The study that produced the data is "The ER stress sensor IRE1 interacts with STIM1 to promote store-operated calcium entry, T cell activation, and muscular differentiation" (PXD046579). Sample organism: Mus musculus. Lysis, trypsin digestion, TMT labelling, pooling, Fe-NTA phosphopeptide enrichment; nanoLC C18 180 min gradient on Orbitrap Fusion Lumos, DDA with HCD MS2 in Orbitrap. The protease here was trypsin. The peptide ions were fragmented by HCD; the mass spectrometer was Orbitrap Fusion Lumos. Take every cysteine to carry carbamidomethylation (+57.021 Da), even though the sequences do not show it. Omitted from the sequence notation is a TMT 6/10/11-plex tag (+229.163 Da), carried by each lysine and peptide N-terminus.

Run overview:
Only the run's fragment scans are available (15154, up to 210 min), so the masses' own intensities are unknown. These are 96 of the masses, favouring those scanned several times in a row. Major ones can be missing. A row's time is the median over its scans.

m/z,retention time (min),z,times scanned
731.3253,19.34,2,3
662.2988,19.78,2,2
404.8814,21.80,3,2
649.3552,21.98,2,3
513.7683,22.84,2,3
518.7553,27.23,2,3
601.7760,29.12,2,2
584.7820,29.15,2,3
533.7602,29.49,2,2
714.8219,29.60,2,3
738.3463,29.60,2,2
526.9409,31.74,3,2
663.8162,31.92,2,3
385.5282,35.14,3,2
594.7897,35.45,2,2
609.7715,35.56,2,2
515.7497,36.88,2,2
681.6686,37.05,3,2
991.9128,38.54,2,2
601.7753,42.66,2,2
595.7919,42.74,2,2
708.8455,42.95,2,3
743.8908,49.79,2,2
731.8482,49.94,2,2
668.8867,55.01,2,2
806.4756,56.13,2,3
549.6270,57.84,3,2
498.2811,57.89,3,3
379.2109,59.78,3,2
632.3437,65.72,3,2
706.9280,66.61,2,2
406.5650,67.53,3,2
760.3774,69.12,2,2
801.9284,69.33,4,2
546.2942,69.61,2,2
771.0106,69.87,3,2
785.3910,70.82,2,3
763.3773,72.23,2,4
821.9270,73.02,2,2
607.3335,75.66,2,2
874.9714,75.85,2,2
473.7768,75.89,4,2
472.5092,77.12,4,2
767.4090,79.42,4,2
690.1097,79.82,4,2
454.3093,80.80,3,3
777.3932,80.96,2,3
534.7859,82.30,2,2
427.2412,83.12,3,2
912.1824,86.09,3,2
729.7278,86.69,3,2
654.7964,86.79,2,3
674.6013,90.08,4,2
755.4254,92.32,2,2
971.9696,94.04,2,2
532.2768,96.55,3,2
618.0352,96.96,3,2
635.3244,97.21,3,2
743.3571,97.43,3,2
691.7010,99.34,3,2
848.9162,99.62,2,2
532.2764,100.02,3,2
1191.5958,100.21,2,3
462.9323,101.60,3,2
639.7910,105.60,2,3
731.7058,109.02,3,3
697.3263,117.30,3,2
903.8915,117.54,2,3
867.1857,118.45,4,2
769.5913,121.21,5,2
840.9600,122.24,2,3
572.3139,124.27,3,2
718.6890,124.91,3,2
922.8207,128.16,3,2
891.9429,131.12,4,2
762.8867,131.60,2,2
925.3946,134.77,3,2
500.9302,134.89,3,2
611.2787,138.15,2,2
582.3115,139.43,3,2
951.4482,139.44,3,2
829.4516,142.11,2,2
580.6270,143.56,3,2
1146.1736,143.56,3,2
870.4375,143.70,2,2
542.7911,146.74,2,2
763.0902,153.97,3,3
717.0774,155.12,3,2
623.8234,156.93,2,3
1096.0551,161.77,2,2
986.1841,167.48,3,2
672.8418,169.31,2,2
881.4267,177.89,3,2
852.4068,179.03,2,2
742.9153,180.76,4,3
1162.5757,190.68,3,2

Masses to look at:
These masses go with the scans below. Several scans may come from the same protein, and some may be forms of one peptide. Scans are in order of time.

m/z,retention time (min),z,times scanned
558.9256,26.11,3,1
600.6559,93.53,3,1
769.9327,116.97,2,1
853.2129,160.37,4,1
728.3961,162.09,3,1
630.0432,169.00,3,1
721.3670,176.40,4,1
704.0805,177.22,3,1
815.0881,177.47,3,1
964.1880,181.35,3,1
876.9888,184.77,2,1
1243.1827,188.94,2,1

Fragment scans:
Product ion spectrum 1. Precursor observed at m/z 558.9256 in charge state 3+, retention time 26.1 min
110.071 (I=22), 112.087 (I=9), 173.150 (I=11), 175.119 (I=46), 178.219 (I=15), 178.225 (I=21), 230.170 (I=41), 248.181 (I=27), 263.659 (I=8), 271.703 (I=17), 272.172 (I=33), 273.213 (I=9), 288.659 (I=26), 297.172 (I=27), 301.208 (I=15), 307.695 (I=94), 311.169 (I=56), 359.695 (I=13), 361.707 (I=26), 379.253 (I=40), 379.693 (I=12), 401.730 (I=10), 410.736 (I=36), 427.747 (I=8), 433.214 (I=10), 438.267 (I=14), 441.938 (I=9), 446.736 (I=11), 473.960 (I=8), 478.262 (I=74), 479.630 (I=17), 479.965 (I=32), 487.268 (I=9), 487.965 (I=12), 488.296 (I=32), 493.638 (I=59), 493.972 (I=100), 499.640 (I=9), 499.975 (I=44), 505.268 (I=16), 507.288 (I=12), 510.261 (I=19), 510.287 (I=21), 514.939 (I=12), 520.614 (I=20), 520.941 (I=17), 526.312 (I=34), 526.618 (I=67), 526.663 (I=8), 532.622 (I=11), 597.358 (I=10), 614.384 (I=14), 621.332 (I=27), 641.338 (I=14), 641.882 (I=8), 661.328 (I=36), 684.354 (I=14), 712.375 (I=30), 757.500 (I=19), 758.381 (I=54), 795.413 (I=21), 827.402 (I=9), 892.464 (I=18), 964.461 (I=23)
Peak labels: 110.07 -> immonium H | 112.09 -> immonium R-NH3 | 175.12 -> y1+ | 230.17 -> intact tag | 263.66 -> y4++ | 273.21 -> a1+ | 301.21 -> b1+ | 311.17 -> b4-H3PO4++ | 359.70 -> b5-H3PO4++ | 433.21 -> b6-H3PO4++ | 438.27 -> b2+ | 507.29 -> b3-H3PO4+ | 526.31 -> y4+ | 621.33 -> b4-H3PO4+ | 641.34 -> y5+ | 712.38 -> y6+ | 795.41 -> y7-CH4SO+ | 892.46 -> y8-CH4SO+
Candidate: AHS[+79.9663]NPM[+15.9949]ADHTLR, probability 99%
From: tRNA (guanine-N(7)-)-methyltransferase (Mettl1, Q9Z120)

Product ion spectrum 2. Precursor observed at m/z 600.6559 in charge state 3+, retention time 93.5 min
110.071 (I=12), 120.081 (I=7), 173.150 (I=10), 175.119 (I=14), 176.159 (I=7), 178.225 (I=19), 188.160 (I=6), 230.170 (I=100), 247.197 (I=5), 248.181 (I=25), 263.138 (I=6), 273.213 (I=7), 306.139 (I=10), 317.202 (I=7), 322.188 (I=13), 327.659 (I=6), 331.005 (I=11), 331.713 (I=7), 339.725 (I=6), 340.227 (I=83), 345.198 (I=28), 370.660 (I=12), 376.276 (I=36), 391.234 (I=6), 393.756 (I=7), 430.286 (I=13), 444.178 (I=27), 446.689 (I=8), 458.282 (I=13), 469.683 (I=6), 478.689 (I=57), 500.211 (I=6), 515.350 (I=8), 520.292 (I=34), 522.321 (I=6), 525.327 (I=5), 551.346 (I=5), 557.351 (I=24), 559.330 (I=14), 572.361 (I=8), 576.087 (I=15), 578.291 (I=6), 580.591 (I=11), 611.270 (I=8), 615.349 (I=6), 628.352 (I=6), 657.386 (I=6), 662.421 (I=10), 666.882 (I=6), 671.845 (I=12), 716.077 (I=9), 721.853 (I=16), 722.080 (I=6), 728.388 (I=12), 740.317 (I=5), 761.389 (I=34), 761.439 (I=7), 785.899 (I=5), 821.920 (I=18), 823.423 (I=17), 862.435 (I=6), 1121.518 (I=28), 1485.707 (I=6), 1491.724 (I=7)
Peak labels: 120.08 -> immonium F | 230.17 -> intact tag | 317.20 -> a1+ | 331.71 -> y3-NH3++ | 340.23 -> y3++ | 345.20 -> b1+ | 376.28 -> y1+ | 430.29 -> a2+ | 458.28 -> b2+ | 515.35 -> y2-NH3+ | 520.29 -> y7++ | 559.33 -> b3+ | 628.35 -> b4-H2O+ | 662.42 -> y3-NH3+ | 671.85 -> y10++ | 728.39 -> y11++ | 761.39 -> b5+ | 862.44 -> b6+ | 1121.52 -> b9+
Candidate: DITSDTSGDFRK, probability 99%
From: Annexin A1 (Anxa1, P10107)

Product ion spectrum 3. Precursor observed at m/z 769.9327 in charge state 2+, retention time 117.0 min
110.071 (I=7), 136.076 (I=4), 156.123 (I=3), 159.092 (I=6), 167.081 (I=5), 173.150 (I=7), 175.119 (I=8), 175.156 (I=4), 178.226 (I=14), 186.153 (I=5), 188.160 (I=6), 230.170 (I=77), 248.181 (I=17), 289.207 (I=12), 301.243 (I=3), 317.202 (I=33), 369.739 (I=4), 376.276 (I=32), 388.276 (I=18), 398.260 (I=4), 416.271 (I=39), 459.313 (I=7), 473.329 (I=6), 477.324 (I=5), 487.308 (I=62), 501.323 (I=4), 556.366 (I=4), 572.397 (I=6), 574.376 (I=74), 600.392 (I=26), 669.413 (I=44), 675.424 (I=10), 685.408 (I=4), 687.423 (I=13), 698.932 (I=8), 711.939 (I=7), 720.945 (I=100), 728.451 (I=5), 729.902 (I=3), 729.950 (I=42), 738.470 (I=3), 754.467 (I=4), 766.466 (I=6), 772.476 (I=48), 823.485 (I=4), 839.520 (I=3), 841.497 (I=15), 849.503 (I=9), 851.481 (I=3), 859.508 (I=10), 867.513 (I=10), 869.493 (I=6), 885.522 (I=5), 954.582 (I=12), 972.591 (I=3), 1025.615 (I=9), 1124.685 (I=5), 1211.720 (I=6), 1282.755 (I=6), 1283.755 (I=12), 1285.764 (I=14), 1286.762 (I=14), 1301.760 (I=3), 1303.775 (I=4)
Peak labels: 230.17 -> intact tag | 289.21 -> a1+ | 317.20 -> b1+ | 376.28 -> y1+ | 388.28 -> a2+ | 398.26 -> b2-H2O+ | 416.27 -> b2+ | 459.31 -> a3+ | 477.32 -> y2+ | 487.31 -> b3+ | 556.37 -> y3-H2O+ | 572.40 -> a4+ | 574.38 -> y3+ | 600.39 -> b4+ | 669.41 -> b5-H3PO4+ | 675.42 -> y4+ | 720.95 -> prec-H3PO4++ | 754.47 -> y5-H2O+ | 766.47 -> b6-H3PO4+ | 772.48 -> y5+ | 841.50 -> y6-H3PO4+ | 867.51 -> b7-H3PO4+ | 954.58 -> y7-H3PO4+ | 1025.62 -> y8-H3PO4+ | 1124.69 -> y9-H3PO4+
Candidate: SVALS[+79.9663]PTPTK, probability 99%
From: Zinc finger protein 292 (Zfp292, Q9Z2U2)

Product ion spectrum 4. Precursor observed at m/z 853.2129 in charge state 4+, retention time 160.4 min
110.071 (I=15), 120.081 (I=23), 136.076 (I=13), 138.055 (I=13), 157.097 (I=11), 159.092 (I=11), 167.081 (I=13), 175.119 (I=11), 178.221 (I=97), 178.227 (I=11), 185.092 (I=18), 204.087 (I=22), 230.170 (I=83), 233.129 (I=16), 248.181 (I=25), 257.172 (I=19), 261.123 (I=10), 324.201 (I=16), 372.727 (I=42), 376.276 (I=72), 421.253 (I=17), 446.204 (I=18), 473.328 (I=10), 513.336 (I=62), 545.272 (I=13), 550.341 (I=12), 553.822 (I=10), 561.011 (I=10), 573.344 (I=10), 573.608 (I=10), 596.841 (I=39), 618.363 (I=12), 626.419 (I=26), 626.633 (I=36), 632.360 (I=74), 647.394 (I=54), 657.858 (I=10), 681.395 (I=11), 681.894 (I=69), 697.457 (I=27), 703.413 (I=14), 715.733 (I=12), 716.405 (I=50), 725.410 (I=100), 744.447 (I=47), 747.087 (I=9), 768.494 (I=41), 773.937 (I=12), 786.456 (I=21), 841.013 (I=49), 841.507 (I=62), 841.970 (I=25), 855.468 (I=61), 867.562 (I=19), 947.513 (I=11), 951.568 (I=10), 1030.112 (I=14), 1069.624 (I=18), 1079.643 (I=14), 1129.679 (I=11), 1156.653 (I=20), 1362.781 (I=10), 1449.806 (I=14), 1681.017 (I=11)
Peak labels: 110.07 -> immonium H | 120.08 -> immonium F | 136.08 -> immonium Y | 157.10 -> internal SP-CO | 167.08 -> internal SP-H2O | 185.09 -> internal SP | 230.17 -> intact tag | 233.13 -> internal PY-CO | 257.17 -> y2++ | 261.12 -> internal PY | 376.28 -> y1+ | 446.20 -> internal PSFN | 513.34 -> y2+ | 545.27 -> internal PSFNV | 596.84 -> b8++ | 626.42 -> y3+ | 632.36 -> b9++ | 681.89 -> b10++ | 697.46 -> y4+ | 716.41 -> b11-H2O++ | 725.41 -> b11++ | 768.49 -> y5+ | 773.94 -> b12++ | 855.47 -> b13++ | 867.56 -> y6+ | 947.51 -> b15++ | 951.57 -> b5+ | 1069.62 -> y8+ | 1156.65 -> y9+ | 1362.78 -> b10+ | 1449.81 -> b11+
Candidate: SYKGGPGSAVSPYPSFNVSSDVAALHK, probability 99%
From: Annexin A1 (Anxa1, P10107)

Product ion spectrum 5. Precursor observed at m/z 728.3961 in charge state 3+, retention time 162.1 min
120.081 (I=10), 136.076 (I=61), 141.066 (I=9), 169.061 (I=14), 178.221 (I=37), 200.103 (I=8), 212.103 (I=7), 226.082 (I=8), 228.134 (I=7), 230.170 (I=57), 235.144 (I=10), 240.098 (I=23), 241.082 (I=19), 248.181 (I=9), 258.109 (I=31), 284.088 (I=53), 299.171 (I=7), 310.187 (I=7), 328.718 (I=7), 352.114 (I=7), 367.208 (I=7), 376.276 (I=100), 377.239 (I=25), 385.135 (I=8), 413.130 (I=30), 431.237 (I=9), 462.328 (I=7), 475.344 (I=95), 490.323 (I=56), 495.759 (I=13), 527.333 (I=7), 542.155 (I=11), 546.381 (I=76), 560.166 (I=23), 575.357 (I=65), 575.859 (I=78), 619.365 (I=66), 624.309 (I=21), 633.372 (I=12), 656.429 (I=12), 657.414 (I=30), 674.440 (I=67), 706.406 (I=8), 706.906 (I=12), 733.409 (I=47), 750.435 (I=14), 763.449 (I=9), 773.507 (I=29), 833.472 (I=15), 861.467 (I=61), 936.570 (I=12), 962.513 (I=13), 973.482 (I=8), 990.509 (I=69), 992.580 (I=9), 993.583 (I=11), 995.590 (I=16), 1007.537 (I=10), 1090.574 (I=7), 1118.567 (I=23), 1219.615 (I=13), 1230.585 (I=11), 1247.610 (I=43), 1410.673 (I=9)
Peak labels: 120.08 -> immonium F | 136.08 -> immonium Y | 200.10 -> internal QA | 228.13 -> internal VQ | 230.17 -> intact tag | 240.10 -> internal QE-H2O | 258.11 -> internal QE | 299.17 -> internal VQA | 376.28 -> y1+ | 377.24 -> b1+ | 462.33 -> a2+ | 475.34 -> y2+ | 490.32 -> b2+ | 546.38 -> y3+ | 619.37 -> b3+ | 656.43 -> y4-H2O+ | 657.41 -> y4-NH3+ | 674.44 -> y4+ | 733.41 -> b4+ | 773.51 -> y5+ | 833.47 -> a5+ | 861.47 -> b5+ | 936.57 -> y6+ | 962.51 -> a6+ | 973.48 -> b6-NH3+ | 990.51 -> b6+ | 1090.57 -> a7+ | 1118.57 -> b7+ | 1219.62 -> a8+ | 1230.59 -> b8-NH3+ | 1247.61 -> b8+ | 1410.67 -> b9+
Candidate: FLENQEQEYVQAVK, probability 99%
From: Annexin A1 (Anxa1, P10107)

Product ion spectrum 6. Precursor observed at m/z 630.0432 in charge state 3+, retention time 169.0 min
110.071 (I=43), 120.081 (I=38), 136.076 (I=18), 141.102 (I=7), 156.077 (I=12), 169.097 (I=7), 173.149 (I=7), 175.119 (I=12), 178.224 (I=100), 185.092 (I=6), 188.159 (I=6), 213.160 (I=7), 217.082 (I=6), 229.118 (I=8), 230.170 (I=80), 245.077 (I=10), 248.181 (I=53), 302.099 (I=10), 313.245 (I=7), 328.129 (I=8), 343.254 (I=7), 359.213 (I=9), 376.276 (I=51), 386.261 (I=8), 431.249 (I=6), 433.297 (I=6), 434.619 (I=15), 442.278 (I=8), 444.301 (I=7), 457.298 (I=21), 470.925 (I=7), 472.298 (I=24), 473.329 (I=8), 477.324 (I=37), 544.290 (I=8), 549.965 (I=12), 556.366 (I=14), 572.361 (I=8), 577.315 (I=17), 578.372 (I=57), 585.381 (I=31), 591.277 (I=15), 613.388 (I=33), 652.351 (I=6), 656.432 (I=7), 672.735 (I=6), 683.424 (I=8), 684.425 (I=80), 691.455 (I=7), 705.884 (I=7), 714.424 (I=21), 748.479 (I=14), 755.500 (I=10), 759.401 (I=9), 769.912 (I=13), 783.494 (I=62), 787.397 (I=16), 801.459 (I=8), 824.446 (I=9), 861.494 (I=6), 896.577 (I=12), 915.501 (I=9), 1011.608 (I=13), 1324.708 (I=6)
Peak labels: 230.17 -> intact tag | 302.10 -> internal DEG | 376.28 -> y1+ | 457.30 -> b2+ | 477.32 -> y2+ | 556.37 -> b3+ | 578.37 -> y3+ | 613.39 -> b4+ | 656.43 -> a5+ | 684.43 -> b5+ | 691.46 -> y4+ | 748.48 -> y5+ | 755.50 -> a6+ | 783.49 -> b6+ | 896.58 -> b7+ | 1011.61 -> b8+
Candidate: QVVGAVIDEGLTTK, probability 99%
From: Uncharacterized protein C11orf98 homolog (Q9D937)

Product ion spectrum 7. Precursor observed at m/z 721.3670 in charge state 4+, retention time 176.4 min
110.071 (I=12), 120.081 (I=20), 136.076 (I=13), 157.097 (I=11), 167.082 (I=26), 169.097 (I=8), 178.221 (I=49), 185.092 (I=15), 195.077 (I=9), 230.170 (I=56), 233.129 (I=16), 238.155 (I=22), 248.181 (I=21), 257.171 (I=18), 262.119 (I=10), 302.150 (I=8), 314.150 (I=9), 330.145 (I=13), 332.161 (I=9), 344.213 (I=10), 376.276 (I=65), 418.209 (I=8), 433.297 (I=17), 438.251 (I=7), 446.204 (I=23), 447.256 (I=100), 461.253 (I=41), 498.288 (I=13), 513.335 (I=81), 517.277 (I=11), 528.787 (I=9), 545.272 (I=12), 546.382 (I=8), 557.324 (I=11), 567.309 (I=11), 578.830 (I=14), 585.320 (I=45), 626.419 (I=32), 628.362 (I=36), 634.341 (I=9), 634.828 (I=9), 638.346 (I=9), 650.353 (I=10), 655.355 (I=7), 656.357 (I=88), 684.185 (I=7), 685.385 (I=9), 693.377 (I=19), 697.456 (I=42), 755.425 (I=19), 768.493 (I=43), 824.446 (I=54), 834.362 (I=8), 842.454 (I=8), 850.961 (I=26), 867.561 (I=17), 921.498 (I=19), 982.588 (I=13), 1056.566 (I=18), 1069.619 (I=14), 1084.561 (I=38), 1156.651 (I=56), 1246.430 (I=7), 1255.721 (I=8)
Against scan 4, the neutral mass is about 527.38 Da lighter. Recurring here: scan 4's y2+, y2++, y3+, y4+, y5+, y6+, y8+ and y9+.
Peak labels: 110.07 -> immonium H | 120.08 -> immonium F | 136.08 -> immonium Y | 157.10 -> internal PS-CO | 167.08 -> internal PS-H2O | 185.09 -> internal PS | 230.17 -> intact tag | 257.17 -> y2++ | 262.12 -> internal FN | 314.15 -> internal PSF-H2O | 332.16 -> internal PSF | 344.21 -> b2+ | 376.28 -> y1+ | 446.20 -> internal PSFN | 498.29 -> b4+ | 513.34 -> y2+ | 545.27 -> internal PSFNV | 557.32 -> a5+ | 567.31 -> b5-H2O+ | 578.83 -> y9++ | 585.32 -> b5+ | 626.42 -> y3+ | 628.36 -> y10++ | 638.35 -> b6-H2O+ | 656.36 -> b6+ | 685.39 -> y11++ | 697.46 -> y4+ | 755.43 -> b7+ | 768.49 -> y5+ | 824.45 -> b8-H3PO4+ | 842.45 -> y14-NH3++ | 850.96 -> y14++ | 867.56 -> y6+ | 921.50 -> b9-H3PO4+ | 982.59 -> y7+ | 1069.62 -> y8+ | 1084.56 -> b10-H3PO4+ | 1156.65 -> y9+ | 1255.72 -> y10+
Candidate: GGPGSAVS[+79.9663]PYPSFNVSSDVAALHK, probability 99%
From: Annexin A1 (Anxa1, P10107)

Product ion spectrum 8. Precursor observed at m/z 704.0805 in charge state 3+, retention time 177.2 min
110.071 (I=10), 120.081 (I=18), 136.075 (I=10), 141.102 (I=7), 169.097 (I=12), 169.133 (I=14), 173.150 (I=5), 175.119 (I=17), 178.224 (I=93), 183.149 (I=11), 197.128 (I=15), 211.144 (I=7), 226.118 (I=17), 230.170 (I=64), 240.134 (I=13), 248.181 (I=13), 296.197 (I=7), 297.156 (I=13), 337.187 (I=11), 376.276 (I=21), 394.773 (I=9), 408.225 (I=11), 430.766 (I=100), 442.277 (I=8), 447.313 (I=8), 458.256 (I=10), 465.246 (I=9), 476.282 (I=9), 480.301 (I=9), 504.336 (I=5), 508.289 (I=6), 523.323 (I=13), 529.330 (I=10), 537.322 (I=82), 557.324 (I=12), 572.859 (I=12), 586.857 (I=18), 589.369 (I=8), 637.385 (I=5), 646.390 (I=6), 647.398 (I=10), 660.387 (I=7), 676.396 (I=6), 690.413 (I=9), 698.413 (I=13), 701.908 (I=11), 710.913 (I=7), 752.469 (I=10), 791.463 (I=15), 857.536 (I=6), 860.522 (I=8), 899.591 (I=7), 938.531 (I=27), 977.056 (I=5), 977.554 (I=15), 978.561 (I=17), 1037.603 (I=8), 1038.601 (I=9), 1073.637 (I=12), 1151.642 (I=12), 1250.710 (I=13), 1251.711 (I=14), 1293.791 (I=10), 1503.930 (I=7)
Peak labels: 120.08 -> immonium F | 175.12 -> y1+ | 230.17 -> intact tag | 430.77 -> b4++ | 476.28 -> y4+ | 480.30 -> b5++ | 537.32 -> b6++ | 586.86 -> b7++ | 589.37 -> y5+ | 660.39 -> b8++ | 690.41 -> y6+ | 701.91 -> b9-H2O++ | 710.91 -> b9++ | 791.46 -> y7+ | 860.52 -> b4+ | 938.53 -> y8+ | 1037.60 -> y9+ | 1038.60 -> y9+ isotope | 1073.64 -> b6+ | 1151.64 -> y10+ | 1250.71 -> y11+ | 1251.71 -> y11+ isotope
Candidate: KGTDVNVFTTILTSR, probability 99%
From: Annexin A1 (Anxa1, P10107)

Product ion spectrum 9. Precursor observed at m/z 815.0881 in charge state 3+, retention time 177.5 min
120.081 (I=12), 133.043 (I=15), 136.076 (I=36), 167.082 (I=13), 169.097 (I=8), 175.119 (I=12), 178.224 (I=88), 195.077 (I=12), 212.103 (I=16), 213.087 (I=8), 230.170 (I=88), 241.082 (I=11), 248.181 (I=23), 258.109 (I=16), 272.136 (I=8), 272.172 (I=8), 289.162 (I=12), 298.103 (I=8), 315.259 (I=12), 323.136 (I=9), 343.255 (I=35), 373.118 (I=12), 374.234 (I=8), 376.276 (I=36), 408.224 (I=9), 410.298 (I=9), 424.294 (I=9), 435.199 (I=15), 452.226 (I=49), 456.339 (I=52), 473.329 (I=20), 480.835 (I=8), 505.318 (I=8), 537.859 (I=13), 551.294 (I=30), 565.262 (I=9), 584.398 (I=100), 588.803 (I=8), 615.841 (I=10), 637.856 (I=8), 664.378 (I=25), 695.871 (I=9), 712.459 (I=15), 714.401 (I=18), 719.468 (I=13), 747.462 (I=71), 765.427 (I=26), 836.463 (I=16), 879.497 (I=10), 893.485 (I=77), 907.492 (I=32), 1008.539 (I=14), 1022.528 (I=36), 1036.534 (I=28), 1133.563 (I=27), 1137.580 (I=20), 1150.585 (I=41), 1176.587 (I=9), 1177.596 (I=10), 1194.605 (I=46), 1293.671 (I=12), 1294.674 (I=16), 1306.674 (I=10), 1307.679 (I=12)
Peak labels: 133.04 -> immonium C(cam) | 136.08 -> immonium Y | 175.12 -> y1+ | 230.17 -> intact tag | 258.11 -> internal QE | 272.14 -> y3-NH3+ | 289.16 -> y3+ | 315.26 -> a1+ | 343.26 -> b1+ | 435.20 -> y4-NH3+ | 452.23 -> y4+ | 456.34 -> b2+ | 551.29 -> y5+ | 584.40 -> b3+ | 664.38 -> y6+ | 719.47 -> a4+ | 747.46 -> b4+ | 765.43 -> y7+ | 836.46 -> y8+ | 879.50 -> a5+ | 893.49 -> y9+ | 907.49 -> b5+ | 1008.54 -> a6+ | 1022.53 -> y10+ | 1036.53 -> b6+ | 1133.56 -> y11-NH3+ | 1137.58 -> b7+ | 1150.59 -> y11+ | 1176.59 -> b8-H2O+ | 1177.60 -> b8-H2O+ isotope | 1194.61 -> b8+ | 1293.67 -> b9+ | 1294.67 -> b9+ isotope | 1306.67 -> y13+ | 1307.68 -> y13+ isotope
Candidate: LLQYCETGVQEGATLVYGGR, probability 99%
From: Mitochondrial 10-formyltetrahydrofolate dehydrogenase (Aldh1l2, Q8K009)

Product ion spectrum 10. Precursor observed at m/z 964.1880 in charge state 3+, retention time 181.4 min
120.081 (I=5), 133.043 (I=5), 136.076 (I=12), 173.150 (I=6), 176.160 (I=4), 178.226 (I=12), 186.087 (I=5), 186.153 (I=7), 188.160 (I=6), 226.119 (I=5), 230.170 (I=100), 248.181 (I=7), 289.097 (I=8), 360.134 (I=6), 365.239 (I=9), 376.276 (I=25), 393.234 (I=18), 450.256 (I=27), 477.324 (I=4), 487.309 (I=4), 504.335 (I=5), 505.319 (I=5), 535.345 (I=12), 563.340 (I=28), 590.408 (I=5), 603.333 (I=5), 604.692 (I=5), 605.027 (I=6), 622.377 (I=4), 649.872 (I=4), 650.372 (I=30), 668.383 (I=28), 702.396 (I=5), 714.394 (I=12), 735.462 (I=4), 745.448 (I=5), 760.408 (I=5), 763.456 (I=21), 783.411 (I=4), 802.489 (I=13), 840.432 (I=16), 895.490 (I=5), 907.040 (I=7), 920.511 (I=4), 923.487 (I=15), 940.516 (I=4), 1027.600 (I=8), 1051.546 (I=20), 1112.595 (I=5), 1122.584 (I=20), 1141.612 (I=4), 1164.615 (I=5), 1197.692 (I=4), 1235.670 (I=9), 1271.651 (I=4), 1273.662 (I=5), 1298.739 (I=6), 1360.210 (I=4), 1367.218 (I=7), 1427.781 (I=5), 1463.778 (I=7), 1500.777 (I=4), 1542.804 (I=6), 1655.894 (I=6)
Peak labels: 133.04 -> immonium C(cam) | 136.08 -> immonium Y | 230.17 -> intact tag | 289.10 -> internal CQ | 360.13 -> internal CQA | 365.24 -> a1+ | 376.28 -> y1+ | 393.23 -> b1+ | 450.26 -> b2+ | 487.31 -> y2-H2O+ | 505.32 -> y2+ | 535.35 -> a3+ | 563.34 -> b3+ | 622.38 -> a4+ | 649.87 -> y7++ | 650.37 -> b4+ | 668.38 -> y3+ | 714.39 -> y8++ | 735.46 -> a5+ | 745.45 -> b5-H2O+ | 763.46 -> b5+ | 783.41 -> y4+ | 840.43 -> y5+ | 895.49 -> a6+ | 920.51 -> y12++ | 923.49 -> b6+ | 1051.55 -> b7+ | 1122.58 -> b8+ | 1164.62 -> y16++ | 1197.69 -> y6+ | 1235.67 -> b9+ | 1298.74 -> y7+ | 1427.78 -> y8+ | 1463.78 -> b11+ | 1542.80 -> y9+ | 1655.89 -> y10+
Candidate: YGISLCQAILDETKGDYEK, probability 99%
From: Annexin A1 (Anxa1, P10107)

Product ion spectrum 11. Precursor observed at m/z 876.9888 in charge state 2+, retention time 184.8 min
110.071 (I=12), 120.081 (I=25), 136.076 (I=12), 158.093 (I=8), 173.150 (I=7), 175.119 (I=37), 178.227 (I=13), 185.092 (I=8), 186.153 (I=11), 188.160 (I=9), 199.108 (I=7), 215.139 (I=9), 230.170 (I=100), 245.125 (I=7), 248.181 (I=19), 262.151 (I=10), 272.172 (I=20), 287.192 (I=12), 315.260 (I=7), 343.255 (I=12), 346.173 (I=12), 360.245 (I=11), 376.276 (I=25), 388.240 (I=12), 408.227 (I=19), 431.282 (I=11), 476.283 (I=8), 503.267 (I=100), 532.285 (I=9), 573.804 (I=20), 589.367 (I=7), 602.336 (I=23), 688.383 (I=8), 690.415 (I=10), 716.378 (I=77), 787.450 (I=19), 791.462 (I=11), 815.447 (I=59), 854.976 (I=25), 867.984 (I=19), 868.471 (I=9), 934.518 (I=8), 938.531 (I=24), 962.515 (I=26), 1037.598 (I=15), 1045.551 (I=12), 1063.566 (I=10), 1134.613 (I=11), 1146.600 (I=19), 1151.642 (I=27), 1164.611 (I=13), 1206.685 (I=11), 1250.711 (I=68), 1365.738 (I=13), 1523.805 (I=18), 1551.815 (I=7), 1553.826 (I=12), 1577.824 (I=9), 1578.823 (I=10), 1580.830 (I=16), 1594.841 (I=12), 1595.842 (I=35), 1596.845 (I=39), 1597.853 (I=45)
Compared with scan 8, the neutral mass is about 357.26 Da lighter. The peaks in common include that scan's y4+, y5+, y6+, y7+, y8+, y9+, y10+ and y11+. Moved by the same mass: that scan's b4+ to 503.27 (b3+ here), b6+ to 716.38 (b5+ here).
Peak labels: 120.08 -> immonium F | 158.09 -> y1-NH3+ | 175.12 -> y1+ | 215.14 -> internal TI | 230.17 -> intact tag | 245.13 -> y2-NH3+ | 262.15 -> y2+ | 287.19 -> b1+ | 346.17 -> y3-NH3+ | 360.25 -> a2+ | 388.24 -> b2+ | 476.28 -> y4+ | 503.27 -> b3+ | 589.37 -> y5+ | 602.34 -> b4+ | 688.38 -> a5+ | 690.42 -> y6+ | 716.38 -> b5+ | 787.45 -> a6+ | 791.46 -> y7+ | 815.45 -> b6+ | 867.98 -> prec-H2O++ | 868.47 -> prec-NH3++ | 934.52 -> a7+ | 938.53 -> y8+ | 962.52 -> b7+ | 1037.60 -> y9+ | 1045.55 -> b8-H2O+ | 1063.57 -> b8+ | 1134.61 -> y10-NH3+ | 1146.60 -> b9-H2O+ | 1151.64 -> y10+ | 1164.61 -> b9+ | 1250.71 -> y11+ | 1365.74 -> y12+
Candidate: GTDVNVFTTILTSR, probability 99%
From: Annexin A1 (Anxa1, P10107)

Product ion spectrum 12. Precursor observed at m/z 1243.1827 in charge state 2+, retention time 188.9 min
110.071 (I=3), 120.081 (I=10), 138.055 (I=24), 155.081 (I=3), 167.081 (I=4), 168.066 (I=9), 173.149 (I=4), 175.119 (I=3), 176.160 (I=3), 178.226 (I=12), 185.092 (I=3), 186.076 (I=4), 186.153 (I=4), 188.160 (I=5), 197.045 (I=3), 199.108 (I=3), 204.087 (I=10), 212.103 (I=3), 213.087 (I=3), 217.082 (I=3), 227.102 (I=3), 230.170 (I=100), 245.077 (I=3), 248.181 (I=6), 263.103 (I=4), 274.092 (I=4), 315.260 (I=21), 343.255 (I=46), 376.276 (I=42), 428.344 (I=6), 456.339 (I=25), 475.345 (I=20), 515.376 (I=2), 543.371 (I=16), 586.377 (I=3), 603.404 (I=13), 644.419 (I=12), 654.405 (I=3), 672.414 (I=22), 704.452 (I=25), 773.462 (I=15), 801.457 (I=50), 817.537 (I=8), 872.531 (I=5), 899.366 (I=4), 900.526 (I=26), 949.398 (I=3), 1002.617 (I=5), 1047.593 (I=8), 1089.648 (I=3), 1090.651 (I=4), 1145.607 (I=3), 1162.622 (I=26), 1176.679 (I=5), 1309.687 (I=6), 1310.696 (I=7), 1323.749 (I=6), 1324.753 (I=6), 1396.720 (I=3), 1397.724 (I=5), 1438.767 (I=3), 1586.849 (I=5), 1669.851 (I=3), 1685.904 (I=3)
Peak labels: 120.08 -> immonium F | 217.08 -> internal SE | 230.17 -> intact tag | 263.10 -> internal FD | 315.26 -> a1+ | 343.26 -> b1+ | 376.28 -> y1+ | 428.34 -> a2+ | 456.34 -> b2+ | 475.35 -> y2+ | 515.38 -> a3+ | 543.37 -> b3+ | 586.38 -> y3-NH3+ | 603.40 -> y3+ | 644.42 -> a4+ | 654.41 -> b4-H2O+ | 672.41 -> b4+ | 704.45 -> y4+ | 773.46 -> a5+ | 801.46 -> b5+ | 817.54 -> y5+ | 872.53 -> a6+ | 900.53 -> b6+ | 1002.62 -> y7+ | 1047.59 -> b7+ | 1089.65 -> y8+ | 1090.65 -> y8+ isotope | 1162.62 -> b8+ | 1176.68 -> y9+ | 1309.69 -> b9+ | 1310.70 -> b9+ isotope | 1323.75 -> y10+ | 1324.75 -> y10+ isotope | 1396.72 -> b10+ | 1397.72 -> b10+ isotope | 1438.77 -> y11+
Candidate: LLSEEVFDFSSGQITQVK, probability 99%
From: Exportin-1 (Xpo1, Q6P5F9)

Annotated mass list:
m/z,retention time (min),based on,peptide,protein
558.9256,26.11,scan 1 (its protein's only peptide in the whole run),AHS[+79.9663]NPM[+15.9949]ADHTLR,Mettl1 (rests on one peptide)
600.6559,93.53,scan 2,DITSDTSGDFRK,Anxa1
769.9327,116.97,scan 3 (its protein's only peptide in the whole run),SVALS[+79.9663]PTPTK,Zfp292 (rests on one peptide)
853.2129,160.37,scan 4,SYKGGPGSAVSPYPSFNVSSDVAALHK,Anxa1
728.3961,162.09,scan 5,FLENQEQEYVQAVK,Anxa1
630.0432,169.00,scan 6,QVVGAVIDEGLTTK,Uncharacterized protein C11orf98 homolog (Q9D937)
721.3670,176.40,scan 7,GGPGSAVS[+79.9663]PYPSFNVSSDVAALHK,Anxa1
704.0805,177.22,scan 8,KGTDVNVFTTILTSR,Anxa1
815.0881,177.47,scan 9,LLQYCETGVQEGATLVYGGR,Aldh1l2
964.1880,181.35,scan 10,YGISLCQAILDETKGDYEK,Anxa1
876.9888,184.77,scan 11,GTDVNVFTTILTSR,Anxa1
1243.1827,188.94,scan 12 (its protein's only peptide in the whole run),LLSEEVFDFSSGQITQVK,Xpo1 (rests on one peptide)

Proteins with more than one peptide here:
- Scans 2, 4, 5, 7, 8, 10 and 11: 7 peptides of Annexin A1 (Anxa1, P10107). These scans cover residues 13-53, 167-178, 214-228 and 319-337 of its 346 residues.